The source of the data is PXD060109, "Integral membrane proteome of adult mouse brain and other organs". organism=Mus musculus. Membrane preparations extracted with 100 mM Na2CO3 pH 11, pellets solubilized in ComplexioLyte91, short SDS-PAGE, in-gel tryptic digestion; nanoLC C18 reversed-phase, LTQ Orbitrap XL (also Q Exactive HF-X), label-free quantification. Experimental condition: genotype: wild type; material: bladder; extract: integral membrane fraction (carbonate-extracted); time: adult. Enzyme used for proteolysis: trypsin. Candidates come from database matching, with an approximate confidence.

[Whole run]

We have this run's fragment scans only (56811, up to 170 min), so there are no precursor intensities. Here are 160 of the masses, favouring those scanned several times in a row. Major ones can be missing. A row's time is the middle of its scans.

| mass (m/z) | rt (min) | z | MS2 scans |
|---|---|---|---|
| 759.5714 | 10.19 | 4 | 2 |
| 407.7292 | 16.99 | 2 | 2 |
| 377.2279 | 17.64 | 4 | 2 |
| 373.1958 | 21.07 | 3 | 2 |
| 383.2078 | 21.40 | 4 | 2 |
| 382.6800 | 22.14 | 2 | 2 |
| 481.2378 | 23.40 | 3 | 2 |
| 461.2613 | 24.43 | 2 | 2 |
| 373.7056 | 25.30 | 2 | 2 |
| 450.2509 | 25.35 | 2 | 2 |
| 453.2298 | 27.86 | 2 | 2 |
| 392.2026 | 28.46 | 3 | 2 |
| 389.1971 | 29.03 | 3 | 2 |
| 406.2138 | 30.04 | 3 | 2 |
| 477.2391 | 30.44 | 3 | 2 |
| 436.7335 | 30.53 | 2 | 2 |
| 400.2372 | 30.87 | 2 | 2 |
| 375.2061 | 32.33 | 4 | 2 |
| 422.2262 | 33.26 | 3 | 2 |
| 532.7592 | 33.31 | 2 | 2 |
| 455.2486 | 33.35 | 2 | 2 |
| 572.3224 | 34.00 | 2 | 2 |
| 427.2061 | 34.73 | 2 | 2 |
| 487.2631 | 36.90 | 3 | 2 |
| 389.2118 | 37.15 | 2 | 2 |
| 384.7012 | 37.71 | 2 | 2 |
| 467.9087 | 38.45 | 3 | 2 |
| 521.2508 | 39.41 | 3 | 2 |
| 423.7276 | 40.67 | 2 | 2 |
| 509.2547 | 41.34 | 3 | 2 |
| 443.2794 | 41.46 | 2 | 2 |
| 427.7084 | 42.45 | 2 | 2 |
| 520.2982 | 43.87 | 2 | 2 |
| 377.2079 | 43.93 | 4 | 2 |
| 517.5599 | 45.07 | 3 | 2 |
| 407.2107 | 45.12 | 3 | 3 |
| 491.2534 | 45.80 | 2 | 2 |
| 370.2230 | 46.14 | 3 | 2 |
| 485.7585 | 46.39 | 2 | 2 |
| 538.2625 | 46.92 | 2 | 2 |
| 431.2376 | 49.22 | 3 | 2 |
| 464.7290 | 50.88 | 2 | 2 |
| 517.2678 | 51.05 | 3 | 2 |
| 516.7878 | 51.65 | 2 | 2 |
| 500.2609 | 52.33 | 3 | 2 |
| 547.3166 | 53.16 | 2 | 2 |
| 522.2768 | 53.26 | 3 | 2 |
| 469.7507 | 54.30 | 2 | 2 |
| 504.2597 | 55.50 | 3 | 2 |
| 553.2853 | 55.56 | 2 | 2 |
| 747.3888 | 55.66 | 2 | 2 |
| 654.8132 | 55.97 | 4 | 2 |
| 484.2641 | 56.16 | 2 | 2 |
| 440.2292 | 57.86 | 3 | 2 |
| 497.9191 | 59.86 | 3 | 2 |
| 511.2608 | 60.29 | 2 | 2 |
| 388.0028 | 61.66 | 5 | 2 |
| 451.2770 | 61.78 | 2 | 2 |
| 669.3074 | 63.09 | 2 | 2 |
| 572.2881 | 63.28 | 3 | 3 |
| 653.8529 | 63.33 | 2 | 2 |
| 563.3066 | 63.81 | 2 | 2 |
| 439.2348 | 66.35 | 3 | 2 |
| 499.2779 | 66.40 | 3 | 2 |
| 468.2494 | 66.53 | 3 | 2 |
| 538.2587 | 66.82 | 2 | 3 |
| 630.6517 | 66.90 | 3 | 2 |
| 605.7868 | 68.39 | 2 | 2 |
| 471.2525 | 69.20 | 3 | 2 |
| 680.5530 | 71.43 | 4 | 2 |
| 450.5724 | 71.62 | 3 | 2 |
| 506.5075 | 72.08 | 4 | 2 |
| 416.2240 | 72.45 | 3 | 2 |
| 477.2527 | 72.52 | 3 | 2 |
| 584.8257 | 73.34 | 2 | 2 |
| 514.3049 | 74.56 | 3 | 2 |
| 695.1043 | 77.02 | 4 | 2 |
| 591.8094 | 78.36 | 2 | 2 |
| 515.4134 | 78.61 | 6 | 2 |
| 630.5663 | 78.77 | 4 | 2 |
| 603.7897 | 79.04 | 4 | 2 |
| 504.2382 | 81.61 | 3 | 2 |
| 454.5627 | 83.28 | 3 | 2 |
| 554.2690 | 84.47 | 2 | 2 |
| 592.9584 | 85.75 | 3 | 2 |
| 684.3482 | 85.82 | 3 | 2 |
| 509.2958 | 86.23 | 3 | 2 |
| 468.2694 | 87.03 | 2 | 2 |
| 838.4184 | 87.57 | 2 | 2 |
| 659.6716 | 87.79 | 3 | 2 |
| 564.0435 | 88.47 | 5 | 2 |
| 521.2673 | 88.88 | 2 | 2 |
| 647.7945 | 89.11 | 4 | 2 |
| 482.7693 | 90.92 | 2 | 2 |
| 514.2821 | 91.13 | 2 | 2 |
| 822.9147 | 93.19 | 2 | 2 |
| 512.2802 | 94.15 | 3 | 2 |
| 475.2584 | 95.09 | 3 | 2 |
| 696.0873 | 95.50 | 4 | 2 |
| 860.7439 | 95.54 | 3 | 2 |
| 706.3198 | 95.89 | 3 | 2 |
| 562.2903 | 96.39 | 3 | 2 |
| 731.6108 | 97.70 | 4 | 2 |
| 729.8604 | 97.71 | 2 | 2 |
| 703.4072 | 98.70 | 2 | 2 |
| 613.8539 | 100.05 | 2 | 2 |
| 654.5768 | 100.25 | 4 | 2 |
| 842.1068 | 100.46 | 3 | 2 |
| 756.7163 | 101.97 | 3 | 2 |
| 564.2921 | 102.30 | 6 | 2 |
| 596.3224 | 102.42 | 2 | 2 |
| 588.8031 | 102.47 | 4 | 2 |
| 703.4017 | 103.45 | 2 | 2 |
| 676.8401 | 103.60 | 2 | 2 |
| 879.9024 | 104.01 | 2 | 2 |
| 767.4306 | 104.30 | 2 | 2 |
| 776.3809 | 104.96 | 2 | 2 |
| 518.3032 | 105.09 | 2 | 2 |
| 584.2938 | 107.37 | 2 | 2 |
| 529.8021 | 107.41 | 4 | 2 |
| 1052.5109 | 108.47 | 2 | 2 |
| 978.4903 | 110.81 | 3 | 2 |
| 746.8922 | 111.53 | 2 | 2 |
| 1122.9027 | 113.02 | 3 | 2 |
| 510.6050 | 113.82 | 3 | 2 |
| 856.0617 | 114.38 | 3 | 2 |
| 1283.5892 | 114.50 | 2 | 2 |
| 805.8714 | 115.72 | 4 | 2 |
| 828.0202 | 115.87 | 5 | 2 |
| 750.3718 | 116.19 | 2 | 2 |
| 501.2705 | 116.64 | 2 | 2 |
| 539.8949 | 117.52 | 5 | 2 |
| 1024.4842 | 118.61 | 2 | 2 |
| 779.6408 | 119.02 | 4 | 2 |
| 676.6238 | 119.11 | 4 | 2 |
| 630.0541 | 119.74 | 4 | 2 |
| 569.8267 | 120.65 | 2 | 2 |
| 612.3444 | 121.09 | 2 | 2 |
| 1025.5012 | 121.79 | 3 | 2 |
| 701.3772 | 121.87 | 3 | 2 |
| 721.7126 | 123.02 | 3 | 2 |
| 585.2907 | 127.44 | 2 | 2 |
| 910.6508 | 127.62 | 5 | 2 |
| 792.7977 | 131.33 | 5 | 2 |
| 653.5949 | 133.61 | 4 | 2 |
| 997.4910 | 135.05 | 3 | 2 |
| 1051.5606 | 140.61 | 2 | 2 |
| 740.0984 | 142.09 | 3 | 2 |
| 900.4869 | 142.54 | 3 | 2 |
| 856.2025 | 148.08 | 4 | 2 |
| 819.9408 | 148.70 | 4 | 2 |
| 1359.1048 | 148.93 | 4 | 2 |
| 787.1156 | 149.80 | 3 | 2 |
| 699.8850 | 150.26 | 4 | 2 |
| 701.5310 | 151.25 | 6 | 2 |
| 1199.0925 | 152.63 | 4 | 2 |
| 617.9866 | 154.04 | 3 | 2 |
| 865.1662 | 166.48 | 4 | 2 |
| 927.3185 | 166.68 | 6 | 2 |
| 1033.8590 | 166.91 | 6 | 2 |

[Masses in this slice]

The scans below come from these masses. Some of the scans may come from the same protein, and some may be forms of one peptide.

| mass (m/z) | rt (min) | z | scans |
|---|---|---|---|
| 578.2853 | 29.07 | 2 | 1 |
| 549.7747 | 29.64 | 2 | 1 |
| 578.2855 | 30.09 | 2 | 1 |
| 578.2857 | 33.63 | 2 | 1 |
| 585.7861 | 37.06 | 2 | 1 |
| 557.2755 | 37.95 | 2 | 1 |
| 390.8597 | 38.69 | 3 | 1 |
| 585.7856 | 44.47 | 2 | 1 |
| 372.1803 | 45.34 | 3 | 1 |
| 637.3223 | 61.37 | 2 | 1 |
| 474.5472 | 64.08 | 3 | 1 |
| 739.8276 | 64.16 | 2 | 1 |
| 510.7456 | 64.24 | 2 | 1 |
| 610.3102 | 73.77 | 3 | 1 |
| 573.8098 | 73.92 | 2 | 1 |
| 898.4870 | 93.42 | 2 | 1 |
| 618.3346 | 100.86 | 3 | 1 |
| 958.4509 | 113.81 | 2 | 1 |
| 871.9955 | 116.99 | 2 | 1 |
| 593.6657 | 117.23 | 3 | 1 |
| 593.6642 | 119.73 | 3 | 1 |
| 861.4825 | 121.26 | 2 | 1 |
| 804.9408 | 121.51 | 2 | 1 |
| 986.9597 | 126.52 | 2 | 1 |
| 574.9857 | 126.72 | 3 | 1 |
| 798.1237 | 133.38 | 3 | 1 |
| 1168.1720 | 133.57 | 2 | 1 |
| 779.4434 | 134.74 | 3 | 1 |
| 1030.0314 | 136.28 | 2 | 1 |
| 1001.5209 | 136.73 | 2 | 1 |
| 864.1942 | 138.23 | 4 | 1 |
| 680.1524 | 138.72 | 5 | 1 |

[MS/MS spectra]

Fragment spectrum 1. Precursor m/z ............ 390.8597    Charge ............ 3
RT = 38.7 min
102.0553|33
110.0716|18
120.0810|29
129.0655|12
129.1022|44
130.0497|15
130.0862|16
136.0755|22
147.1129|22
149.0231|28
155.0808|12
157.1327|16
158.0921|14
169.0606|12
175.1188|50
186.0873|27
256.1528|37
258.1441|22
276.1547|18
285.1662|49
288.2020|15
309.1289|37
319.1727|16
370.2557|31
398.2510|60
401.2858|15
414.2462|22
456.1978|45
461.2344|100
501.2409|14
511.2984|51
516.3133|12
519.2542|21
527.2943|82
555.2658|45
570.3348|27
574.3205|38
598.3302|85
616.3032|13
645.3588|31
Top hit: NH[+57.0215]FVPEAGSR
Estimated probability: 50%
Other contenders: [+57.0215]-NHFVPEAGSR - 20%
Protein: Collagen alpha-3(VI) chain (Col6a3, E9PWQ3), if the peptide is right
Fragment annotation, assuming the first:
- 175.1188: y1
- 456.1978: b3
- 555.2658: b4
- 309.1289: b2
- 102.0553: imm. E
- 120.0810: imm. F
- 519.2542: y5
- 110.0716: imm. H
- 319.1727: y3
- 501.2409: y5-H2O
- 158.0921: y1-NH3
- 616.3032: y6

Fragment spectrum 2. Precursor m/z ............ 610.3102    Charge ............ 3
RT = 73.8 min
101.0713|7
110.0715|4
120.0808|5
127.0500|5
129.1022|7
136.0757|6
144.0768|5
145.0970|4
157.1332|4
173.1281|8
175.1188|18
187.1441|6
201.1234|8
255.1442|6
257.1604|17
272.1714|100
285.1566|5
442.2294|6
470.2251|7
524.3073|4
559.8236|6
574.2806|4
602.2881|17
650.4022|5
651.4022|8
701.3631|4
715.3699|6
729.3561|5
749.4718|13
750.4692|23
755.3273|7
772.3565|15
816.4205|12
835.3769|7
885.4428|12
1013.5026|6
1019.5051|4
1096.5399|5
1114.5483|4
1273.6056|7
Top hit: [+57.0215]-NIDRTDLQTITNDPR
Estimated probability: 60%
Other contenders: none found
Protein: Collagen alpha-3(VI) chain (Col6a3, E9PWQ3), if the peptide is right
Fragment annotation:
- 272.1714: y2
- 175.1188: y1
- 257.1604: a2
- 602.2881: y5
- 772.3565: b6
- 885.4428: b7
- 816.4205: y7
- 101.0713: imm. Q
- 755.3273: b6-NH3
- 715.3699: y6
- 255.1442: y2-NH3
- 1013.5026: b8
- 285.1566: b2
- 144.0768: a1
- 1096.5399: b9-H2O
- 1114.5483: b9

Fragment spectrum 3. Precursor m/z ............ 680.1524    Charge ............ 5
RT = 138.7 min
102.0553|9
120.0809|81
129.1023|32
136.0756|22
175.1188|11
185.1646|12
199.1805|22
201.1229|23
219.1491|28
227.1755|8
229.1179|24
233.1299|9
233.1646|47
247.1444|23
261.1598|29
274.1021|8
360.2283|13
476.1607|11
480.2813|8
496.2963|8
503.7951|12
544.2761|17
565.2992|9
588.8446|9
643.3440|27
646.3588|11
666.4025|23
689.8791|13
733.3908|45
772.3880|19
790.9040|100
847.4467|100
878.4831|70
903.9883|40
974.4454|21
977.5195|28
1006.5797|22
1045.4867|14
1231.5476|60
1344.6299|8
Top hit: YPPSVVESDAADIVFLIDSSDAVKPDGIAHIR
Estimated probability: 95%
Other contenders: none found
Protein: Collagen alpha-3(VI) chain (Col6a3, E9PWQ3)
Fragment annotation:
- 790.9040: y15^2
- 847.4467: y16^2
- 120.0809: imm. F
- 878.4831: y8
- 1231.5476: b12
- 233.1646: FL-CO internal
- 733.3908: y14^2
- 903.9883: y17^2
- 261.1598: FL internal
- 977.5195: y18^2
- 219.1491: VF-CO internal
- 643.3440: b6
- 229.1179: VE internal
- 201.1229: VE-CO internal
- 666.4025: y6
- 247.1444: VF internal
- 199.1805: LI-CO internal
- 1006.5797: y9
- 136.0756: imm. Y
- 974.4454: b9
- 772.3880: b7
- 544.2761: b5
- 1045.4867: b10
- 360.2283: IVF internal
- 689.8791: y13^2
- 503.7951: y9^2
- 646.3588: y12^2
- 175.1188: y1
- 588.8446: y11^2
- 102.0553: imm. E
- 565.2992: y16^3
- 233.1299: a2
- 227.1755: LI internal
- 480.2813: PPSVV internal
- 496.2963: y4
- 1344.6299: b13
- 274.1021: SDA internal

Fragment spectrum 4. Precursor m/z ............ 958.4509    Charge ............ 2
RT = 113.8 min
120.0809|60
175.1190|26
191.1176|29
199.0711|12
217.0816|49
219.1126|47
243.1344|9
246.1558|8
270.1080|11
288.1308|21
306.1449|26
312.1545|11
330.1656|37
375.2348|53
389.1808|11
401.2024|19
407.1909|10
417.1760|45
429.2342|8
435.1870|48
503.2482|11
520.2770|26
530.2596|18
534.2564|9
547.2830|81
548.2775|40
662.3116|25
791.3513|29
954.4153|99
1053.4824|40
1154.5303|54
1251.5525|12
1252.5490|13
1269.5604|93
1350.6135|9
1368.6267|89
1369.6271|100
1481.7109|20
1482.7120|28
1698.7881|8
Top hit: FASEIVDTVYEDGDSIR
Estimated probability: 99%
Other contenders: none found
Protein: Collagen alpha-3(VI) chain (Col6a3, E9PWQ3)
Fragment annotation:
- 1369.6271: b12
- 954.4153: y8
- 1269.5604: y11
- 1368.6267: y12
- 547.2830: y5
- 120.0809: imm. F
- 1154.5303: y10
- 375.2348: y3
- 217.0816: SE internal
- 435.1870: b4
- 219.1126: b2
- 417.1760: b4-H2O
- 1053.4824: y9
- 330.1656: SEI internal
- 791.3513: y7
- 191.1176: a2
- 1482.7120: y13 13C
- 306.1449: b3
- 175.1190: y1
- 662.3116: y6
- 288.1308: b3-H2O
- 1481.7109: y13
- 401.2024: ASEI internal
- 530.2596: b5-H2O
- 1252.5490: y11-H2O 13C
- 1251.5525: y11-H2O
- 199.0711: SE-H2O internal
- 312.1545: SEI-H2O internal
- 407.1909: a4
- 1350.6135: y12-H2O
- 243.1344: EI internal
- 429.2342: SEIV internal

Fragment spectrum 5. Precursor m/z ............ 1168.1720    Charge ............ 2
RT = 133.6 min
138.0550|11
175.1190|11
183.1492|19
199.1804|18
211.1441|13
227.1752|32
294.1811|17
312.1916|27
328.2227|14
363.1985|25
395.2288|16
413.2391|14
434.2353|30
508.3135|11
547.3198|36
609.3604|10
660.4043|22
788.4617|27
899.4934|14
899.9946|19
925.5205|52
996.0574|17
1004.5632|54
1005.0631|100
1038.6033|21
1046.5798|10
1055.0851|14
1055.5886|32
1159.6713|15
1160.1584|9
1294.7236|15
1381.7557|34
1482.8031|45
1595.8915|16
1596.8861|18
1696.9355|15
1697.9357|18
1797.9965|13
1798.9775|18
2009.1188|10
Top hit: LLTPITTLTSQQIHQILASTR
Estimated probability: 99%
Other contenders: none found
Protein: Collagen alpha-3(VI) chain (Col6a3, E9PWQ3)
Fragment annotation:
- 1005.0631: y18^2 13C
- 1004.5632: y18^2
- 925.5205: y8
- 1482.8031: y13
- 547.3198: y5
- 1381.7557: y12
- 227.1752: b2
- 1055.5886: y19^2 13C
- 434.2353: y4
- 312.1916: LTP internal
- 788.4617: y7
- 363.1985: y3
- 660.4043: y6
- 1038.6033: y9
- 183.1492: PI-CO internal
- 899.9946: y16^2 13C
- 199.1804: a2
- 1596.8861: y14 13C
- 1697.9357: y15 13C
- 294.1811: LTP-H2O internal
- 996.0574: y18-NH3^2
- 1595.8915: y14
- 1696.9355: y15
- 1294.7236: y11
- 328.2227: b3
- 413.2391: TPIT internal
- 1055.0851: y19^2
- 899.4934: y16^2
- 1797.9965: y16
- 211.1441: PI internal
- 175.1190: y1
- 1046.5798: y19-NH3^2

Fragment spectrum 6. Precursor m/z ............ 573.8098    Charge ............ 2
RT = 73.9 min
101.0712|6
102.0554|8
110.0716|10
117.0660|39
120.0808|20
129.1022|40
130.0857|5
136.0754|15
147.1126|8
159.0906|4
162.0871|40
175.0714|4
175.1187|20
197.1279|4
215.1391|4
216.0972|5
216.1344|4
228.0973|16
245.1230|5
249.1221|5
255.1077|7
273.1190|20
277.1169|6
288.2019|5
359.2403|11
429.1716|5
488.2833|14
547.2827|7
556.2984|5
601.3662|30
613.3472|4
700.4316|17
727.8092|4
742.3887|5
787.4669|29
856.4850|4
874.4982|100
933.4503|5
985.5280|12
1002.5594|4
Top hit: [+57.0215]-SQSSVLEAIR
Estimated probability: 85%
Other contenders: none found
Protein: Collagen alpha-3(VI) chain (Col6a3, E9PWQ3)
Fragment annotation:
- 874.4982: y8
- 117.0660: a1
- 601.3662: y5
- 787.4669: y7
- 175.1187: y1
- 273.1190: b2
- 700.4316: y6
- 488.2833: y4
- 985.5280: y9-NH3
- 359.2403: y3
- 102.0554: imm. E
- 255.1077: b2-H2O
- 101.0712: imm. Q
- 245.1230: a2
- 216.0972: QS internal
- 429.1716: b4-H2O
- 288.2019: y2
- 856.4850: y8-H2O
- 1002.5594: y9
- 175.0714: SS internal

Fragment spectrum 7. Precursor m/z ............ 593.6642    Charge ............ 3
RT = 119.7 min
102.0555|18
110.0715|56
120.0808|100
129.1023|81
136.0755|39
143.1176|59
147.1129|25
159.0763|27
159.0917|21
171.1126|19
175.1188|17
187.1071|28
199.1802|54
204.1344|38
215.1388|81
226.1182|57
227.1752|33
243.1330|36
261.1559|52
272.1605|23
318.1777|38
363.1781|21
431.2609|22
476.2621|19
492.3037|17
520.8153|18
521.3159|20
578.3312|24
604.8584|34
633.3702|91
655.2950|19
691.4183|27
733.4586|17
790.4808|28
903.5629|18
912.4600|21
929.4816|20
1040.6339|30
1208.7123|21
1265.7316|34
Top hit: no reliable match

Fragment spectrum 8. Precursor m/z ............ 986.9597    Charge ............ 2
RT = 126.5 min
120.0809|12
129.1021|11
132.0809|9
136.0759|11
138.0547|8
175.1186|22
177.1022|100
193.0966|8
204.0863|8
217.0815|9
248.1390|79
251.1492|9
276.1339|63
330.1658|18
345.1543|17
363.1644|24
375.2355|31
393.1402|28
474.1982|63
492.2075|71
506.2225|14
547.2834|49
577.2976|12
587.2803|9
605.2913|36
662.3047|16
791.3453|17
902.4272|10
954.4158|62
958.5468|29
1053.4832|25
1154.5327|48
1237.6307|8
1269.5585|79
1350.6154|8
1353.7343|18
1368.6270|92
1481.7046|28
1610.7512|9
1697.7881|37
Relative to scan 4, this peptide measures about 57.02 Da heavier. The peaks in common include that scan's y6, y7, y8, y9, y10, y11, y12 and y13. Shifted by that mass: that scan's b2 to 276.1339, b3 to 363.1644, b4 to 492.2075.
Top hit: [+57.0215]-FASEIVDTVYEDGDSIR
Estimated probability: 65%
Other contenders: none found
Protein: Collagen alpha-3(VI) chain (Col6a3, E9PWQ3), if the peptide is right
Fragment annotation:
- 177.1022: a1
- 1368.6270: y12
- 248.1390: a2
- 1269.5585: y11
- 492.2075: b4
- 276.1339: b2
- 474.1982: b4-H2O
- 954.4158: y8
- 547.2834: y5
- 1154.5327: y10
- 1697.7881: y15
- 605.2913: b5
- 375.2355: y3
- 1481.7046: y13
- 1053.4832: y9
- 363.1644: b3
- 175.1186: y1
- 330.1658: SEI internal
- 345.1543: b3-H2O
- 791.3453: y7
- 662.3047: y6
- 577.2976: a5
- 120.0809: imm. F
- 136.0759: imm. Y
- 902.4272: b8-H2O
- 1610.7512: y14
- 217.0815: SE internal
- 587.2803: b5-H2O
- 1350.6154: y12-H2O

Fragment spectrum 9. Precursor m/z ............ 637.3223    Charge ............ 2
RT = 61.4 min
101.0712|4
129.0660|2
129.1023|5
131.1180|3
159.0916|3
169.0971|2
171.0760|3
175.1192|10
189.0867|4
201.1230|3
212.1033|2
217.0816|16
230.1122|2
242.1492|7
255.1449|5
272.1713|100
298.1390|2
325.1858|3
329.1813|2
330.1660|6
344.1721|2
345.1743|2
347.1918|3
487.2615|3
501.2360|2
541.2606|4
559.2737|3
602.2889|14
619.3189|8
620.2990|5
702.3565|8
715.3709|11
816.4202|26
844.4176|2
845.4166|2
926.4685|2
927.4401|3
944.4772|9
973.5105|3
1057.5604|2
Top hit: TDLQTITNDPR
Estimated probability: 99%
Other contenders: none found
Protein: Collagen alpha-3(VI) chain (Col6a3, E9PWQ3)
Fragment annotation:
- 272.1713: y2
- 816.4202: y7
- 217.0816: b2
- 602.2889: y5
- 715.3709: y6
- 175.1192: y1
- 944.4772: y8
- 242.1492: LQ internal
- 330.1660: b3
- 255.1449: y2-NH3
- 189.0867: a2
- 541.2606: b5-H2O
- 101.0712: imm. Q
- 559.2737: b5
- 230.1122: QT internal
- 1057.5604: y9
- 212.1033: QT-H2O internal
- 329.1813: ITN internal
- 501.2360: y4
- 926.4685: y8-H2O

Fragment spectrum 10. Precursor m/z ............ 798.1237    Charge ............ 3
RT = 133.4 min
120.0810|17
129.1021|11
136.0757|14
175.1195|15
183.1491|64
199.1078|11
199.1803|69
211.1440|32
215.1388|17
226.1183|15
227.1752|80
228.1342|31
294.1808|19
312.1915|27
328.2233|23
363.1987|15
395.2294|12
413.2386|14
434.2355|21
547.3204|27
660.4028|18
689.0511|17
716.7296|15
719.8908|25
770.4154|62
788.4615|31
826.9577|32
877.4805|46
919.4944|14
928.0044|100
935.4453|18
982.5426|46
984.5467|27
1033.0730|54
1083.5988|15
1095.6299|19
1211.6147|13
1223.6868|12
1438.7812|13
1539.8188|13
Compared with scan 5, the neutral mass is about 57.02 Da heavier. Recurring here: that scan's b2, b3, y1, y3, y4, y5, y6 and y7. Moved by the same mass, divided by the ion's charge: that scan's y8 to 982.5426, y9 to 1095.6299, y12 to 1438.7812, y13 to 1539.8188, y16^2 to 928.0044.
Top hit: LLTPITTLTSQQIH[+57.0215]QILASTR
Estimated probability: 90%
Other contenders: none found
Protein: Collagen alpha-3(VI) chain (Col6a3, E9PWQ3)
Fragment annotation:
- 928.0044: y16^2
- 227.1752: b2
- 199.1803: a2
- 183.1491: PI-CO internal
- 770.4154: y13^2
- 1033.0730: y18^2
- 982.5426: y8
- 877.4805: y15^2
- 211.1440: PI internal
- 826.9577: y14^2
- 788.4615: y7
- 312.1915: LTP internal
- 547.3204: y5
- 984.5467: y17^2
- 719.8908: y12^2
- 328.2233: b3
- 434.2355: y4
- 1095.6299: y9
- 294.1808: LTP-H2O internal
- 660.4028: y6
- 215.1388: LT internal
- 689.0511: y18^3
- 363.1987: y3
- 1083.5988: y19^2
- 175.1195: y1
- 413.2386: TPIT internal
- 919.4944: y16-NH3^2
- 1539.8188: y13
- 1438.7812: y12
- 1223.6868: y10
- 199.1078: TP internal

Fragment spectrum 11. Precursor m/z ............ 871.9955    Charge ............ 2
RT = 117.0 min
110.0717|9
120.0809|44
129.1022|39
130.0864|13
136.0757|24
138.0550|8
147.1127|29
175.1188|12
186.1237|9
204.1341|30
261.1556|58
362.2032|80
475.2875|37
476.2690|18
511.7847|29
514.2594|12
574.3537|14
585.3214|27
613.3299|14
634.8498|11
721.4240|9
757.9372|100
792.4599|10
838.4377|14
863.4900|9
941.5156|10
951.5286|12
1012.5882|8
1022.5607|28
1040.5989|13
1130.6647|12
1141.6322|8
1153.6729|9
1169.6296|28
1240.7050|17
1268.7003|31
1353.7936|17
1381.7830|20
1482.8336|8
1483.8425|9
Top hit: LDERVPQIAFVITGGK
Estimated probability: 99%
Other contenders: none found
Protein: Collagen alpha-3(VI) chain (Col6a3, E9PWQ3)
Fragment annotation:
- 757.9372: y14^2
- 362.2032: y4
- 261.1556: y3
- 120.0809: imm. F
- 129.1022: y1-H2O
- 475.2875: y5
- 1268.7003: b11
- 204.1341: y2
- 511.7847: b9^2
- 147.1127: y1
- 1022.5607: b9
- 1169.6296: b10
- 585.3214: b10^2
- 1381.7830: b12
- 476.2690: b8^2
- 1240.7050: a11
- 1353.7936: a12
- 613.3299: b5
- 838.4377: b7
- 574.3537: y6
- 130.0864: y1-NH3
- 1130.6647: y11
- 951.5286: b8
- 514.2594: b4
- 634.8498: b11^2
- 792.4599: y8
- 186.1237: y2-H2O
- 721.4240: y7
- 1483.8425: b13 13C
- 1141.6322: a10
- 1482.8336: b13

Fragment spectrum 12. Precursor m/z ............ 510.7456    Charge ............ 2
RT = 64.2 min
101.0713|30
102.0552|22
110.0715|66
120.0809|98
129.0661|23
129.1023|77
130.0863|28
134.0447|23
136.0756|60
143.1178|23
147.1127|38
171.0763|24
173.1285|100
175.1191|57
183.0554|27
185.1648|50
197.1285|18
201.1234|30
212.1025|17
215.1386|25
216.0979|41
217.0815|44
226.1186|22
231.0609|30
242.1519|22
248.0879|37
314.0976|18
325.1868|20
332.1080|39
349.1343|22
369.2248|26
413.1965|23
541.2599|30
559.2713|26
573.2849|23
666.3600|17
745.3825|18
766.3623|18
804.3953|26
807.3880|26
Against scan 9, this peptide measures about 253.15 Da lighter. The peaks in common include scan 9's b2 and b5. Shifted by that mass: scan 9's y4 to 248.0879 (y2 here), y5 to 349.1343 (y3 here).
Top hit: TDLQTITND
Estimated probability: 99%
Other contenders: none found
Protein: Collagen alpha-3(VI) chain (Col6a3, E9PWQ3)
Fragment annotation:
- 217.0815: b2
- 332.1080: y3-NH3
- 248.0879: y2
- 541.2599: b5-H2O
- 101.0713: imm. Q
- 231.0609: y2-NH3
- 559.2713: b5
- 134.0447: y1
- 349.1343: y3

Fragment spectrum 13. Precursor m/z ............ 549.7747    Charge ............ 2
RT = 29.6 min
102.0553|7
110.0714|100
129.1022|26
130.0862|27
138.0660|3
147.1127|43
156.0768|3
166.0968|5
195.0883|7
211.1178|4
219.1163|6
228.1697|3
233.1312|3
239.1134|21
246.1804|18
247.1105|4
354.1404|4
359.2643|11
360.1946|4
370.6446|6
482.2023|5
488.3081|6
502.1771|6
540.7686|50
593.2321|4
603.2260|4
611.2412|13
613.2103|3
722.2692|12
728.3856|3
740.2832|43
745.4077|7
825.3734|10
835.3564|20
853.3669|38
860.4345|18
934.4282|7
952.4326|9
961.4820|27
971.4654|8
Top hit: HTDQEELVK
Estimated probability: 99%
Other contenders: none found
Protein: Collagen alpha-3(VI) chain (Col6a3, E9PWQ3)
Fragment annotation:
- 110.0714: imm. H
- 540.7686: p-H2O^2
- 147.1127: y1
- 740.2832: b6
- 853.3669: b7
- 130.0862: y1-NH3
- 961.4820: y8
- 129.1022: y1-H2O
- 239.1134: b2
- 835.3564: b7-H2O
- 246.1804: y2
- 860.4345: y7
- 611.2412: b5
- 722.2692: b6-H2O
- 359.2643: y3
- 825.3734: a7
- 952.4326: b8
- 934.4282: b8-H2O
- 745.4077: y6
- 102.0553: imm. E
- 488.3081: y4
- 502.1771: DQEE internal
- 370.6446: b6^2
- 482.2023: b4
- 593.2321: b5-H2O
- 211.1178: a2
- 354.1404: b3
- 228.1697: y2-H2O
- 728.3856: y6-NH3

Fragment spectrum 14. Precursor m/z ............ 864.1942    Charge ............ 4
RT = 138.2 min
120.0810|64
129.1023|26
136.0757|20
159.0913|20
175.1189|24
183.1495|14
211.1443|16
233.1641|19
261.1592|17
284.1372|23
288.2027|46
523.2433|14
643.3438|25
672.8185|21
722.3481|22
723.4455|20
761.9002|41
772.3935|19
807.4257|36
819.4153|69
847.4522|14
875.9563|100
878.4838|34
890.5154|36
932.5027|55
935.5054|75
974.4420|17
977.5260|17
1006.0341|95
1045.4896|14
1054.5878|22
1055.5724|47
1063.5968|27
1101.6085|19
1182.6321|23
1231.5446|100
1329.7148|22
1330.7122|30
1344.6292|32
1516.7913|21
Top hit: YPPSVVESDAADIVFLIDSSDAVKPDGIAH[+57.0215]IR
Estimated probability: 20%
Other contenders: YPPSVVESDAADIVFLIDSSDAVKPD[+57.0215]GIAHIR - 10%
Protein: Collagen alpha-3(VI) chain (Col6a3, E9PWQ3), if the peptide is right
Fragment annotation, assuming the first:
- 1231.5446: b12
- 875.9563: y16^2
- 1006.0341: y18^2
- 935.5054: y8
- 819.4153: y15^2
- 120.0810: imm. F
- 932.5027: y17^2
- 1055.5724: y19^2
- 288.2027: y2
- 761.9002: y14^2
- 1344.6292: b13
- 1330.7122: y12-H2O
- 1063.5968: y9
- 643.3438: b6
- 175.1189: y1
- 136.0757: imm. Y
- 233.1641: FL-CO internal
- 772.3935: b7
- 261.1592: FL internal
- 974.4420: b9
- 1045.4896: b10

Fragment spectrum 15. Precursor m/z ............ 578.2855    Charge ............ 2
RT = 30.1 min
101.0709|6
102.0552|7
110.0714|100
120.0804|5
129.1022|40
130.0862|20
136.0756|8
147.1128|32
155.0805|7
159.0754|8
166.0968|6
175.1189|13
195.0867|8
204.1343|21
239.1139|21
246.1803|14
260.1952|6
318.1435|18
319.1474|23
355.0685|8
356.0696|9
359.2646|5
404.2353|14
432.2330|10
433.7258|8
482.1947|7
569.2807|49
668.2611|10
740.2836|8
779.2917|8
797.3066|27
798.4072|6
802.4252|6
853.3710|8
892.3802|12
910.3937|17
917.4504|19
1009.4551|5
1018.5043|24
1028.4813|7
Relative to scan 13, this peptide measures about 57.02 Da heavier. The peaks in common include that scan's b2, b4, y1, y2 and y3. Shifted by that mass: scan 13's b5 to 668.2611, b6 to 797.3066, b7 to 910.3937, b8 to 1009.4551, y6 to 802.4252.
Top hit: HTDQE[+57.0215]ELVK
Estimated probability: 65%
Other contenders: HTDQEE[+57.0215]LVK - 5%
Protein: Collagen alpha-3(VI) chain (Col6a3, E9PWQ3), if the peptide is right
Fragment annotation, assuming the first:
- 110.0714: imm. H
- 569.2807: p-H2O^2
- 129.1022: y1-H2O
- 147.1128: y1
- 797.3066: b6
- 1018.5043: y8
- 239.1139: b2
- 130.0862: y1-NH3
- 917.4504: y7
- 910.3937: b7
- 246.1803: y2
- 892.3802: b7-H2O
- 668.2611: b5
- 779.2917: b6-H2O
- 102.0552: imm. E
- 482.1947: b4
- 802.4252: y6
- 101.0709: imm. Q
- 1009.4551: b8
- 359.2646: y3

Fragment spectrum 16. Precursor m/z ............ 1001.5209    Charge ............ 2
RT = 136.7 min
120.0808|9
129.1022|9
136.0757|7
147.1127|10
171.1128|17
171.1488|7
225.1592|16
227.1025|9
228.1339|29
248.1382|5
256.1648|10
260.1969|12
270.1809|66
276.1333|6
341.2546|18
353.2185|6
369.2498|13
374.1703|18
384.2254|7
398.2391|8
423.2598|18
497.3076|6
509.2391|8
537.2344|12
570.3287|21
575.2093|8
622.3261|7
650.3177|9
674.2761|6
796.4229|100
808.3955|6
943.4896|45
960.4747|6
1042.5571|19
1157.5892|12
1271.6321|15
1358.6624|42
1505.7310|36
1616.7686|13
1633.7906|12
Top hit: IGVVQFSNDVFPEFYLK
Estimated probability: 99%
Other contenders: none found
Protein: Collagen alpha-3(VI) chain (Col6a3, E9PWQ3)
Fragment annotation:
- 796.4229: y6
- 270.1809: b3
- 943.4896: y7
- 1358.6624: y11
- 1505.7310: y12
- 228.1339: VQ internal
- 570.3287: y4
- 1042.5571: y8
- 374.1703: FPE internal
- 423.2598: y3
- 341.2546: a4
- 171.1128: b2
- 1271.6321: y10
- 1616.7686: y13-NH3
- 369.2498: b4
- 1157.5892: y9
- 1633.7906: y13
- 260.1969: y2
- 537.2344: PEFY internal
- 147.1127: y1
- 256.1648: GVV internal
- 227.1025: PE internal
- 650.3177: PEFYL internal
- 120.0808: imm. F
- 129.1022: y1-H2O
- 136.0757: imm. Y
- 384.2254: GVVQ internal
- 276.1333: QF internal
- 808.3955: y13-H2O^2
- 960.4747: b9
- 497.3076: b5
- 248.1382: QF-CO internal

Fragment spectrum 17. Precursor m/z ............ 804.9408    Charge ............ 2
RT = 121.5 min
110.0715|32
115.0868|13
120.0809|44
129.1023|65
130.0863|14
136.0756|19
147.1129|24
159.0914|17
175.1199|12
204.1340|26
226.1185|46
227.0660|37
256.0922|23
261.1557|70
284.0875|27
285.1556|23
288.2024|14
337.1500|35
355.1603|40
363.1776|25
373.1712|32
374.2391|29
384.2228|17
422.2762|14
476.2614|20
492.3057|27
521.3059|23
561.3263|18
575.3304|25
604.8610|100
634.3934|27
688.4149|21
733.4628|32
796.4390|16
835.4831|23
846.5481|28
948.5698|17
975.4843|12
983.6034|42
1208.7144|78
Top hit: EDGVPQHLVLFLGGK
Estimated probability: 99%
Other contenders: none found
Protein: Collagen alpha-3(VI) chain (Col6a3, E9PWQ3)
Fragment annotation:
- 604.8610: y11^2
- 1208.7144: y11
- 261.1557: y3
- 129.1023: y1-H2O
- 226.1185: PQ internal
- 120.0809: imm. F
- 983.6034: y9
- 227.0660: b2-H2O
- 373.1712: b7-H2O^2
- 110.0715: imm. H
- 733.4628: y7
- 374.2391: y4
- 846.5481: y8
- 284.0875: b3-H2O
- 634.3934: y6
- 492.3057: y9^2
- 204.1340: y2
- 575.3304: PQHLV internal
- 363.1776: PQH internal
- 147.1129: y1
- 521.3059: y5
- 688.4149: PQHLVL internal
- 476.2614: PQHL internal
- 130.0863: y1-NH3
- 975.4843: b9

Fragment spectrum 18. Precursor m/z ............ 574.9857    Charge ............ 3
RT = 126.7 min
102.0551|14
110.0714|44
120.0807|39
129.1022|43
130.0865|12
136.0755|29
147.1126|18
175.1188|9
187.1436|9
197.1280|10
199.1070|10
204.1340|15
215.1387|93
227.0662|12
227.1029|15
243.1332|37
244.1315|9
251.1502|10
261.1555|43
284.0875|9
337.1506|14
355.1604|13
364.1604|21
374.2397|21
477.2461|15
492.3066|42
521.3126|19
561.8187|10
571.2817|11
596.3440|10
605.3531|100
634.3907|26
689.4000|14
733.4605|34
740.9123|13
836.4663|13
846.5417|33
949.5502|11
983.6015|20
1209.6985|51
Relative to scan 17, the neutral mass is about 114.07 Da heavier. Recurring here: scan 17's y3, y4, y5, y6, y7, y8, y9 and y9^2.
Top hit: IEDGVPQ[+0.9840]HLVLFLGGK
Estimated probability: 95%
Other contenders: none found
Protein: Collagen alpha-3(VI) chain (Col6a3, E9PWQ3)
Fragment annotation:
- 605.3531: y11^2
- 215.1387: a2
- 1209.6985: y11
- 110.0714: imm. H
- 129.1022: y1-H2O
- 261.1555: y3
- 492.3066: y9^2
- 120.0807: imm. F
- 243.1332: b2
- 733.4605: y7
- 846.5417: y8
- 634.3907: y6
- 374.2397: y4
- 364.1604: PQ[+0.9840]H internal
- 983.6015: y9
- 521.3126: y5
- 147.1126: y1
- 227.1029: PQ[+0.9840] internal
- 477.2461: PQ[+0.9840]HL internal
- 204.1340: y2
- 689.4000: PQ[+0.9840]HLVL internal
- 102.0551: imm. E
- 740.9123: y14^2
- 130.0865: y1-NH3
- 199.1070: PQ[+0.9840]-CO internal
- 251.1502: HL internal
- 197.1280: VP internal
- 244.1315: y3-NH3

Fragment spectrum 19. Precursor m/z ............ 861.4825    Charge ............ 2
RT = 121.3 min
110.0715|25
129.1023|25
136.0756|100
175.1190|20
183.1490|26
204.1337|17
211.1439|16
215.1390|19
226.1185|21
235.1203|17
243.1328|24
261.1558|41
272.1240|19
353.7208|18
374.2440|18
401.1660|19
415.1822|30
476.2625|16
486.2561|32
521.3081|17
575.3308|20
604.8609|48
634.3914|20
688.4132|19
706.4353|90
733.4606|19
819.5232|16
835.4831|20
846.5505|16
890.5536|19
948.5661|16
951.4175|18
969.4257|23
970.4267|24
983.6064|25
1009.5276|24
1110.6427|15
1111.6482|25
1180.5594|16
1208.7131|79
Against scan 18, the neutral mass is about 0.98 Da lighter. The peaks in common include scan 18's y2, y3, y4, y5, y6, y7, y8 and y9. Shifted by that mass, divided by the ion's charge: that scan's y11 to 1208.7131, y11^2 to 604.8609.
Top hit: IEDGVPQHLVLFLGGK
Estimated probability: 99%
Other contenders: none found
Protein: Collagen alpha-3(VI) chain (Col6a3, E9PWQ3)
Fragment annotation:
- 1208.7131: y11
- 604.8609: y11^2
- 261.1558: y3
- 486.2561: b9-H2O^2
- 415.1822: b4
- 110.0715: imm. H
- 129.1023: y1-H2O
- 983.6064: y9
- 243.1328: b2
- 226.1185: PQ internal
- 575.3308: PQHLV internal
- 634.3914: y6
- 215.1390: a2
- 733.4606: y7
- 272.1240: DGV internal
- 401.1660: EDGV internal
- 688.4132: PQHLVL internal
- 374.2440: y4
- 204.1337: y2
- 521.3081: y5
- 846.5505: y8
- 476.2625: PQHL internal

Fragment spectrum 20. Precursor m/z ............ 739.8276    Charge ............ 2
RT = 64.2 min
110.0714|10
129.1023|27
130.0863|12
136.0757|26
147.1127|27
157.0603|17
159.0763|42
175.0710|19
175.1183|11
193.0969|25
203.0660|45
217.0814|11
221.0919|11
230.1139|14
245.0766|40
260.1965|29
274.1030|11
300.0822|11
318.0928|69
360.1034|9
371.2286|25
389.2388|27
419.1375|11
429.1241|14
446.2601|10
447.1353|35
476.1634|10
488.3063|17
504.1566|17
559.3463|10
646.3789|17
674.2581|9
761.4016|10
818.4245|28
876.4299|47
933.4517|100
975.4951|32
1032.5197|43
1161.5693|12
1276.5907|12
Top hit: SDDEVDD[+57.0215]SAVELK
Estimated probability: 50%
Other contenders: SDDEVD[+57.0215]DSAVELK - 25%
Protein: Collagen alpha-3(VI) chain (Col6a3, E9PWQ3), if the peptide is right
Fragment annotation, assuming the first:
- 933.4517: y8
- 318.0928: b3
- 203.0660: b2
- 1032.5197: y9
- 159.0763: SA internal
- 245.0766: DE internal
- 447.1353: b4
- 260.1965: y2
- 818.4245: y7
- 129.1023: y1-H2O
- 147.1127: y1
- 389.2388: y3
- 371.2286: y3-H2O
- 175.0710: a2
- 488.3063: y4
- 646.3789: y6
- 429.1241: b4-H2O
- 1161.5693: y10
- 1276.5907: y11
- 130.0863: y1-NH3
- 419.1375: a4
- 217.0814: DE-CO internal
- 300.0822: b3-H2O
- 559.3463: y5
- 360.1034: DDE internal

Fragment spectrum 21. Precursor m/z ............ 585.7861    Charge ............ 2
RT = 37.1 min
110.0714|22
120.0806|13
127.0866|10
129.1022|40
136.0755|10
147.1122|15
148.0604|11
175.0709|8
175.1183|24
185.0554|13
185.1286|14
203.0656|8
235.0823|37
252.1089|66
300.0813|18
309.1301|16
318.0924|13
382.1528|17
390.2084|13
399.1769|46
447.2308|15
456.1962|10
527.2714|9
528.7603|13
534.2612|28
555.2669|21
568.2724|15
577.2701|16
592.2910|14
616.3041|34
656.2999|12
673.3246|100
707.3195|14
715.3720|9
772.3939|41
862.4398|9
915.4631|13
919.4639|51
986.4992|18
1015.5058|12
Top hit: NHFVPE[+57.0215]AGSR
Estimated probability: 70%
Other contenders: none found
Protein: Collagen alpha-3(VI) chain (Col6a3, E9PWQ3), if the peptide is right
Fragment annotation:
- 673.3246: y6
- 252.1089: b2
- 919.4639: y8
- 399.1769: b3
- 772.3939: y7
- 235.0823: b2-NH3
- 175.1183: y1
- 110.0714: imm. H
- 382.1528: b3-NH3
- 577.2701: p-NH3^2
- 120.0806: imm. F
- 390.2084: y4
- 528.7603: y9^2
- 656.2999: y6-NH3

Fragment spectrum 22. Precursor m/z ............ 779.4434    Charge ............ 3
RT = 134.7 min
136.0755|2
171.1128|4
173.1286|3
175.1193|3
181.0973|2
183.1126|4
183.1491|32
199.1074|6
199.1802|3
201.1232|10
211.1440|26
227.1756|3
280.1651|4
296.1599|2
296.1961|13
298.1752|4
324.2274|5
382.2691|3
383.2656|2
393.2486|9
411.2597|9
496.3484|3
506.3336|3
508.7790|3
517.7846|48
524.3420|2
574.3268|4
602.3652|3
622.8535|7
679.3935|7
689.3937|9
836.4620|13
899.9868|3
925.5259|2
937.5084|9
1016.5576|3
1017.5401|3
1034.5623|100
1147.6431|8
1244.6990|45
Top hit: LLTPITTLTSQQ[+0.9840]IHQILASTR
Estimated probability: 15%
Other contenders: LLTPITTLTSQ[+0.9840]QIHQILASTR - 15%
Protein: Collagen alpha-3(VI) chain (Col6a3, E9PWQ3), if the peptide is right
Fragment annotation, assuming the first:
- 199.1802: a2
- 899.9868: y16^2
- 175.1193: y1
- 227.1756: b2
- 925.5259: y8

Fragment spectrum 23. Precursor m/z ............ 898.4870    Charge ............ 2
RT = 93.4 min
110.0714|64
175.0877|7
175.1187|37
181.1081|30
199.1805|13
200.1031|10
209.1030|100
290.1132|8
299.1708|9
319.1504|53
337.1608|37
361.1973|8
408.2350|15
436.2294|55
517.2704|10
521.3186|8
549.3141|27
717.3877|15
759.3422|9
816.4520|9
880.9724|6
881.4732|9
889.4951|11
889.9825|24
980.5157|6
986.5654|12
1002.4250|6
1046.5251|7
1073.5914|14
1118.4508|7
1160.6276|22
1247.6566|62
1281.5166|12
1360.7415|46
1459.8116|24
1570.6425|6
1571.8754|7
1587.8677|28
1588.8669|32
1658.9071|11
Top hit: HAQVISSSGIVSLGIGDR
Estimated probability: 99%
Other contenders: none found
Protein: Collagen alpha-3(VI) chain (Col6a3, E9PWQ3)
Fragment annotation:
- 209.1030: b2
- 110.0714: imm. H
- 1247.6566: y13
- 436.2294: b4
- 319.1504: b3-H2O
- 1360.7415: y14
- 337.1608: b3
- 175.1187: y1
- 1588.8669: y16 13C
- 181.1081: a2
- 1587.8677: y16
- 549.3141: b5
- 1459.8116: y15
- 1160.6276: y12
- 408.2350: a4
- 717.3877: y7
- 1073.5914: y11
- 986.5654: y10
- 1658.9071: y17
- 200.1031: AQ internal
- 517.2704: y5
- 816.4520: y8
- 299.1708: AQV internal
- 521.3186: a5
- 980.5157: b10

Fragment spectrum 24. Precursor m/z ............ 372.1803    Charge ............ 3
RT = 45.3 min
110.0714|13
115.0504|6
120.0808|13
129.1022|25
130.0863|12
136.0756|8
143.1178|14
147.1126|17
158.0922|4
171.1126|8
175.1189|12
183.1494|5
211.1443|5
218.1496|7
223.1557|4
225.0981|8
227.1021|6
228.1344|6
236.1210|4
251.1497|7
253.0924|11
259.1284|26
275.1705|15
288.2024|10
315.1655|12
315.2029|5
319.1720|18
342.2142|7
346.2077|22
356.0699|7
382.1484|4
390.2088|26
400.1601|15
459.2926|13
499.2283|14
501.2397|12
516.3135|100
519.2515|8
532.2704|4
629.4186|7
Top hit: N[+0.9840]HFVPEAGSR
Estimated probability: 99%
Other contenders: none found
Protein: Collagen alpha-3(VI) chain (Col6a3, E9PWQ3)
Fragment annotation:
- 390.2088: y4
- 319.1720: y3
- 400.1601: b3
- 499.2283: b4
- 110.0714: imm. H
- 120.0808: imm. F
- 175.1189: y1
- 501.2397: y5-H2O
- 253.0924: b2
- 225.0981: a2
- 519.2515: y5
- 382.1484: b3-H2O
- 158.0922: y1-NH3

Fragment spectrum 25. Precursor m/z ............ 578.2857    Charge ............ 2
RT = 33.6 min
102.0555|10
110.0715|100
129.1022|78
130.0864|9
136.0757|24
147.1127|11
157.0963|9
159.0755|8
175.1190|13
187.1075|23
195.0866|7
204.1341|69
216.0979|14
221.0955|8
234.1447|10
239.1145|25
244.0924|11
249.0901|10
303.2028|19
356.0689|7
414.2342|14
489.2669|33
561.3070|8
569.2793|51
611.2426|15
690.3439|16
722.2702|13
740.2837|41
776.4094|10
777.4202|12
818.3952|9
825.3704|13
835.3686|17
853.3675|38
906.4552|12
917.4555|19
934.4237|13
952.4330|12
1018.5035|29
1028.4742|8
Top hit: no reliable match

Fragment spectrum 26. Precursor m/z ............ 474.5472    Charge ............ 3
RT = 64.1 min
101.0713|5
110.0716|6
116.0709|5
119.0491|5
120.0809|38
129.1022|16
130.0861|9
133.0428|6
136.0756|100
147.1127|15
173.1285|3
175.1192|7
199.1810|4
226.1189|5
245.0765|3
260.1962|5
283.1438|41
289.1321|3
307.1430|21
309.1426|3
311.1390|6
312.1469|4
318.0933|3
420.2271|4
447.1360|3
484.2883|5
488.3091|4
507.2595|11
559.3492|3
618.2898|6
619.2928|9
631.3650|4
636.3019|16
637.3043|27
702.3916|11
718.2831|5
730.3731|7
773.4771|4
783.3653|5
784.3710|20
Top hit: SDDEVDDSAVELK
Estimated probability: 90%
Other contenders: none found
Protein: Collagen alpha-3(VI) chain (Col6a3, E9PWQ3)
Fragment annotation:
- 129.1022: y1-H2O
- 147.1127: y1
- 130.0861: y1-NH3
- 260.1962: y2
- 488.3091: y4
- 318.0933: b3
- 559.3492: y5
- 447.1360: b4
Likely interfering peptide: YFESLC[+57.0215]K, 2+, precursor 473.72. Ions: y2 307.1430, b2 311.1390, y3 420.2271, y4 507.2595, y5 636.3019, y6 783.3653

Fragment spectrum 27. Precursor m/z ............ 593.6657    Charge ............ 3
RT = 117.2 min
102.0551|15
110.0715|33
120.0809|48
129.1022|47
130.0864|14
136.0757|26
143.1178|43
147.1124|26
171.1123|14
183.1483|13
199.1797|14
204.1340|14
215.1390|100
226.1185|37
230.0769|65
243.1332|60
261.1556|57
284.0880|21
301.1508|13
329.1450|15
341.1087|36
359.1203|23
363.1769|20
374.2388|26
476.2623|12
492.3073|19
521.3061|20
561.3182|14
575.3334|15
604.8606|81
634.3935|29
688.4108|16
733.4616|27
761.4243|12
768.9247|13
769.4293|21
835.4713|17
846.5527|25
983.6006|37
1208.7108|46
Relative to scan 19, this peptide measures about 57.02 Da heavier. Shared peaks include scan 19's y3, y4, y5, y6, y7, y9, y11 and y11^2.
Top hit: IED[+57.0215]GVPQHLVLFLGGK
Estimated probability: 70%
Other contenders: none found
Protein: Collagen alpha-3(VI) chain (Col6a3, E9PWQ3), if the peptide is right
Fragment annotation:
- 215.1390: a2
- 604.8606: y11^2
- 230.0769: D[+57.0215]G internal
- 243.1332: b2
- 261.1556: y3
- 120.0809: imm. F
- 129.1022: y1-H2O
- 1208.7108: y11
- 143.1178: LG-CO internal
- 226.1185: PQ internal
- 983.6006: y9
- 341.1087: ED[+57.0215]G-H2O internal
- 110.0715: imm. H
- 634.3935: y6
- 733.4616: y7
- 374.2388: y4
- 147.1124: y1
- 359.1203: ED[+57.0215]G internal
- 769.4293: y14^2 13C
- 363.1769: PQH internal
- 521.3061: y5
- 492.3073: y9^2
- 688.4108: PQHLVL internal
- 329.1450: D[+57.0215]GV internal
- 102.0551: imm. E
- 204.1340: y2
- 130.0864: y1-NH3
- 171.1123: LG internal
- 768.9247: y14^2
- 476.2623: PQHL internal

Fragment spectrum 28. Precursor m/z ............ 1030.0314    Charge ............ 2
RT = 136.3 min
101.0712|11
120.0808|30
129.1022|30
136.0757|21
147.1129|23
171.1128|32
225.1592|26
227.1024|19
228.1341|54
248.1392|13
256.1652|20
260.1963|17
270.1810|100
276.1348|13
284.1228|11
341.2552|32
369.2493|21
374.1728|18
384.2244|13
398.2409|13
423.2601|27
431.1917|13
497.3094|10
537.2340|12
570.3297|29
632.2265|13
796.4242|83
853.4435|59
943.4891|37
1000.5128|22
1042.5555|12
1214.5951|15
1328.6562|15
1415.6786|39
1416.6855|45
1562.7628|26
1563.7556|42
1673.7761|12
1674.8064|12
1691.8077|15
Relative to scan 16, this peptide measures about 57.02 Da heavier. Recurring here: scan 16's b5, y1, y2, y3, y4, y6, y7 and y8. Moved by the same mass: that scan's y9 to 1214.5951, y10 to 1328.6562, y11 to 1415.6786, y12 to 1562.7628.
Top hit: IGVVQFSND[+57.0215]VFPEFYLK
Estimated probability: 75%
Other contenders: none found
Protein: Collagen alpha-3(VI) chain (Col6a3, E9PWQ3), if the peptide is right
Fragment annotation:
- 270.1810: b3
- 796.4242: y6
- 228.1341: VQ internal
- 1416.6855: y11 13C
- 1563.7556: y12 13C
- 1415.6786: y11
- 943.4891: y7
- 171.1128: b2
- 341.2552: a4
- 129.1022: y1-H2O
- 120.0808: imm. F
- 570.3297: y4
- 423.2601: y3
- 1562.7628: y12
- 147.1129: y1
- 136.0757: imm. Y
- 369.2493: b4
- 256.1652: GVV internal
- 227.1024: PE internal
- 374.1728: FPE internal
- 260.1963: y2
- 1214.5951: y9
- 1328.6562: y10
- 248.1392: QF-CO internal
- 276.1348: QF internal
- 384.2244: GVVQ internal
- 1042.5555: y8
- 1673.7761: y13-NH3
- 537.2340: PEFY internal
- 101.0712: imm. Q
- 497.3094: b5

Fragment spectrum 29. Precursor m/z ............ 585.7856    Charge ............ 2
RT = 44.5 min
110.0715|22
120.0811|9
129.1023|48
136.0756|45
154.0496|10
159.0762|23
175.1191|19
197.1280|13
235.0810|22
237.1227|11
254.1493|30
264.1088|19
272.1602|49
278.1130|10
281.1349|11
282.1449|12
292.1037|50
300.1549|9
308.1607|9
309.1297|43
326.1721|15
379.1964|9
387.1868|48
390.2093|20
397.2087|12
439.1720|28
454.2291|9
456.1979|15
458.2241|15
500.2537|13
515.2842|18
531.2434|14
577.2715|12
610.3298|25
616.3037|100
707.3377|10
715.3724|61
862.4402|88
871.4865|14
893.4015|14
Relative to scan 24, this peptide measures about 56.04 Da heavier. The peaks in common include scan 24's y1 and y4. Shifted by that mass: that scan's b2 to 309.1297, b3 to 456.1979.
Top hit: [+57.0215]-NHFVPEAGSR
Estimated probability: 55%
Other contenders: NH[+57.0215]FVPEAGSR - 25%
Protein: Collagen alpha-3(VI) chain (Col6a3, E9PWQ3), if the peptide is right
Fragment annotation, assuming the first:
- 616.3037: y6
- 862.4402: y8
- 715.3724: y7
- 292.1037: b2-NH3
- 309.1297: b2
- 439.1720: b3-NH3
- 110.0715: imm. H
- 390.2093: y4
- 175.1191: y1
- 326.1721: VPE internal
- 456.1979: b3
- 197.1280: VP internal
- 500.2537: y9^2
- 577.2715: p-NH3^2
- 397.2087: VPEA internal
- 281.1349: a2
- 308.1607: VPE-H2O internal
- 120.0811: imm. F

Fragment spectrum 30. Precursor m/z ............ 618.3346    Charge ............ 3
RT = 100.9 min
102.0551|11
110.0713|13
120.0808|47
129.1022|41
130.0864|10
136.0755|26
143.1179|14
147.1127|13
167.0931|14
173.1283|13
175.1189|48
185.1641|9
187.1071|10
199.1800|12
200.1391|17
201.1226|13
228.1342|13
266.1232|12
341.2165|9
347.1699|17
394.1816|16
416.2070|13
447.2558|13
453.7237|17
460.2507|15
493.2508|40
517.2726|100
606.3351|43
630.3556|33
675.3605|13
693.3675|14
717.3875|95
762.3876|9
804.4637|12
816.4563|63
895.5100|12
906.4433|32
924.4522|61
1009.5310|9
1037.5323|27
Top hit: H[+57.0215]AQVISSSGIVSLGIGDR
Estimated probability: 40%
Other contenders: [+57.0215]-HAQVISSSGIVSLGIGDR - 30%
Protein: Collagen alpha-3(VI) chain (Col6a3, E9PWQ3), if the peptide is right
Fragment annotation, assuming the first:
- 517.2726: y5
- 717.3875: y7
- 816.4563: y8
- 924.4522: b9
- 175.1189: y1
- 606.3351: b5
- 493.2508: b4
- 630.3556: y6
- 906.4433: b9-H2O
- 1037.5323: b10
- 347.1699: y3
- 200.1391: QV-CO internal
- 453.7237: b9-H2O^2
- 394.1816: b3
- 460.2507: y4
- 167.0931: a1
- 693.3675: b6
- 228.1342: QV internal
- 110.0713: imm. H
- 675.3605: b6-H2O
- 201.1226: IS internal
- 173.1283: IS-CO internal
- 266.1232: b2
- 187.1071: VS internal
- 762.3876: b7-H2O
- 341.2165: QVI internal

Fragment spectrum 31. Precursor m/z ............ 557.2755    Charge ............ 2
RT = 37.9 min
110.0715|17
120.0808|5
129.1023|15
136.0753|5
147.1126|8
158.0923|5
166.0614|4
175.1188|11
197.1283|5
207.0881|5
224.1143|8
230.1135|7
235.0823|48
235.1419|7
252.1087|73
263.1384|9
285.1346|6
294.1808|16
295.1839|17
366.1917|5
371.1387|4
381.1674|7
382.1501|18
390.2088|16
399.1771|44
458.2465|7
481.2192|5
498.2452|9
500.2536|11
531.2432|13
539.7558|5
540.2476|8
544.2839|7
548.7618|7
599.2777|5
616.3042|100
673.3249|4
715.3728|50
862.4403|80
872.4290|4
Compared with scan 24, the neutral mass is about 0.98 Da lighter. Recurring here: that scan's y1 and y4. Shifted by that mass: scan 24's b2 to 252.1087, b3 to 399.1771, b4 to 498.2452.
Top hit: NHFVPEAGSR
Estimated probability: 99%
Other contenders: none found
Protein: Collagen alpha-3(VI) chain (Col6a3, E9PWQ3)
Fragment annotation:
- 616.3042: y6
- 862.4403: y8
- 252.1087: b2
- 715.3728: y7
- 235.0823: b2-NH3
- 399.1771: b3
- 382.1501: b3-NH3
- 110.0715: imm. H
- 390.2088: y4
- 500.2536: y9^2
- 175.1188: y1
- 498.2452: b4
- 224.1143: a2
- 548.7618: p-NH3^2
- 381.1674: b3-H2O
- 285.1346: HF internal
- 481.2192: b4-NH3
- 599.2777: y6-NH3
- 197.1283: VP internal
- 120.0808: imm. F
- 158.0923: y1-NH3

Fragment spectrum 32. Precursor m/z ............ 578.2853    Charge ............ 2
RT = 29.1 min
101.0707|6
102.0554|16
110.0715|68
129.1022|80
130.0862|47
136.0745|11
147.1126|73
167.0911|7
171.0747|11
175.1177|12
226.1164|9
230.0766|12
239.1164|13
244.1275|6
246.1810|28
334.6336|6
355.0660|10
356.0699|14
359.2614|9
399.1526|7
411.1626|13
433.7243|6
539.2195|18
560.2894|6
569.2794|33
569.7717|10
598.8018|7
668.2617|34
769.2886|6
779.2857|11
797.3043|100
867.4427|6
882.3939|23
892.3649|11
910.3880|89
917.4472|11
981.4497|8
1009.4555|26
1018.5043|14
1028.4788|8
Relative to scan 13, the neutral mass is about 57.02 Da heavier. The peaks in common include scan 13's b2, y1, y2 and y3. Moved by the same mass, divided by the ion's charge: scan 13's b3 to 411.1626, b4 to 539.2195, b5 to 668.2617, b6 to 797.3043, b6^2 to 399.1526.
Top hit: HTD[+57.0215]QEELVK
Estimated probability: 90%
Other contenders: none found
Protein: Collagen alpha-3(VI) chain (Col6a3, E9PWQ3)
Fragment annotation:
- 797.3043: b6
- 910.3880: b7
- 129.1022: y1-H2O
- 147.1126: y1
- 110.0715: imm. H
- 130.0862: y1-NH3
- 668.2617: b5
- 569.2794: p-H2O^2
- 246.1810: y2
- 1009.4555: b8
- 882.3939: a7
- 539.2195: b4
- 102.0554: imm. E
- 1018.5043: y8
- 411.1626: b3
- 239.1164: b2
- 917.4472: y7
- 779.2857: b6-H2O
- 569.7717: p-NH3^2
- 359.2614: y3
- 399.1526: b6^2
- 334.6336: b5^2
- 101.0707: imm. Q

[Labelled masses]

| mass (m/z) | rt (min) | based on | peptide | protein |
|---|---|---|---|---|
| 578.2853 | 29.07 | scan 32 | HTD[+57.0215]QEELVK | Col6a3 |
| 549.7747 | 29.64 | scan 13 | HTDQEELVK | Col6a3 |
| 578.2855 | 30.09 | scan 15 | HTDQE[+57.0215]ELVK (uncertain) | Col6a3, if the peptide is right |
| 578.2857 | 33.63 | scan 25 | unassigned | - |
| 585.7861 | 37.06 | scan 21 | NHFVPE[+57.0215]AGSR (uncertain) | Col6a3, if the peptide is right |
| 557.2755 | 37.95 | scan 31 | NHFVPEAGSR | Col6a3 |
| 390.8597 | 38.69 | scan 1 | NH[+57.0215]FVPEAGSR (uncertain) | Col6a3, if the peptide is right |
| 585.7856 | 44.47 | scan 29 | [+57.0215]-NHFVPEAGSR (uncertain) | Col6a3, if the peptide is right |
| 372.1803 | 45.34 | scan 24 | N[+0.9840]HFVPEAGSR | Col6a3 |
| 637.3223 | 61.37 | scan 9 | TDLQTITNDPR | Col6a3 |
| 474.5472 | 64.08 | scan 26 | SDDEVDDSAVELK | Col6a3 |
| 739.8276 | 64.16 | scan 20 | SDDEVDD[+57.0215]SAVELK (uncertain) | Col6a3, if the peptide is right |
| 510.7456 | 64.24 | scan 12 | TDLQTITND | Col6a3 |
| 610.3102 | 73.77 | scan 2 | [+57.0215]-NIDRTDLQTITNDPR (uncertain) | Col6a3, if the peptide is right |
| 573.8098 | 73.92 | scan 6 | [+57.0215]-SQSSVLEAIR | Col6a3 |
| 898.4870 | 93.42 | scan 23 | HAQVISSSGIVSLGIGDR | Col6a3 |
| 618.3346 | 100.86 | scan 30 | H[+57.0215]AQVISSSGIVSLGIGDR (only a guess) | Col6a3, if the peptide is right |
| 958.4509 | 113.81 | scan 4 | FASEIVDTVYEDGDSIR | Col6a3 |
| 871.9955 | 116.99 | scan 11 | LDERVPQIAFVITGGK | Col6a3 |
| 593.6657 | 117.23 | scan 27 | IED[+57.0215]GVPQHLVLFLGGK (uncertain) | Col6a3, if the peptide is right |
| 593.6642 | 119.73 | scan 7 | unassigned | - |
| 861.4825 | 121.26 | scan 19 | IEDGVPQHLVLFLGGK | Col6a3 |
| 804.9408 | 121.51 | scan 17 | EDGVPQHLVLFLGGK | Col6a3 |
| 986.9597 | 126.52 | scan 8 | [+57.0215]-FASEIVDTVYEDGDSIR (uncertain) | Col6a3, if the peptide is right |
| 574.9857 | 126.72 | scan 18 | IEDGVPQ[+0.9840]HLVLFLGGK | Col6a3 |
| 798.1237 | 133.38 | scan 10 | LLTPITTLTSQQIH[+57.0215]QILASTR | Col6a3 |
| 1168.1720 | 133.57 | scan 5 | LLTPITTLTSQQIHQILASTR | Col6a3 |
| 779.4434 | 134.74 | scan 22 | LLTPITTLTSQQ[+0.9840]IHQILASTR (only a guess) | Col6a3, if the peptide is right |
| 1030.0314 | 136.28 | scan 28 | IGVVQFSND[+57.0215]VFPEFYLK (uncertain) | Col6a3, if the peptide is right |
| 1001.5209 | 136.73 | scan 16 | IGVVQFSNDVFPEFYLK | Col6a3 |
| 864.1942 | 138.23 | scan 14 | YPPSVVESDAADIVFLIDSSDAVKPDGIAH[+57.0215]IR (only a guess) | Col6a3, if the peptide is right |
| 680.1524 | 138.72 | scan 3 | YPPSVVESDAADIVFLIDSSDAVKPDGIAHIR | Col6a3 |

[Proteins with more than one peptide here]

- Scans 3, 4, 5, 6, 9, 10, 11, 12, 13, 16, 17, 18, 19, 23, 24, 26, 31 and 32: 14 peptides of Collagen alpha-3(VI) chain (Col6a3, E9PWQ3). These scans cover residues 1345-1357, 1369-1377, 1401-1453, 1472-1488, 1492-1501, 1533-1548, 1556-1573, 1578-1588, 1658-1674 and 1726-1751 of its 3284 residues. Scans 1, 2, 8, 14, 15, 20, 21, 22, 27, 28, 29 and 30 may belong here too.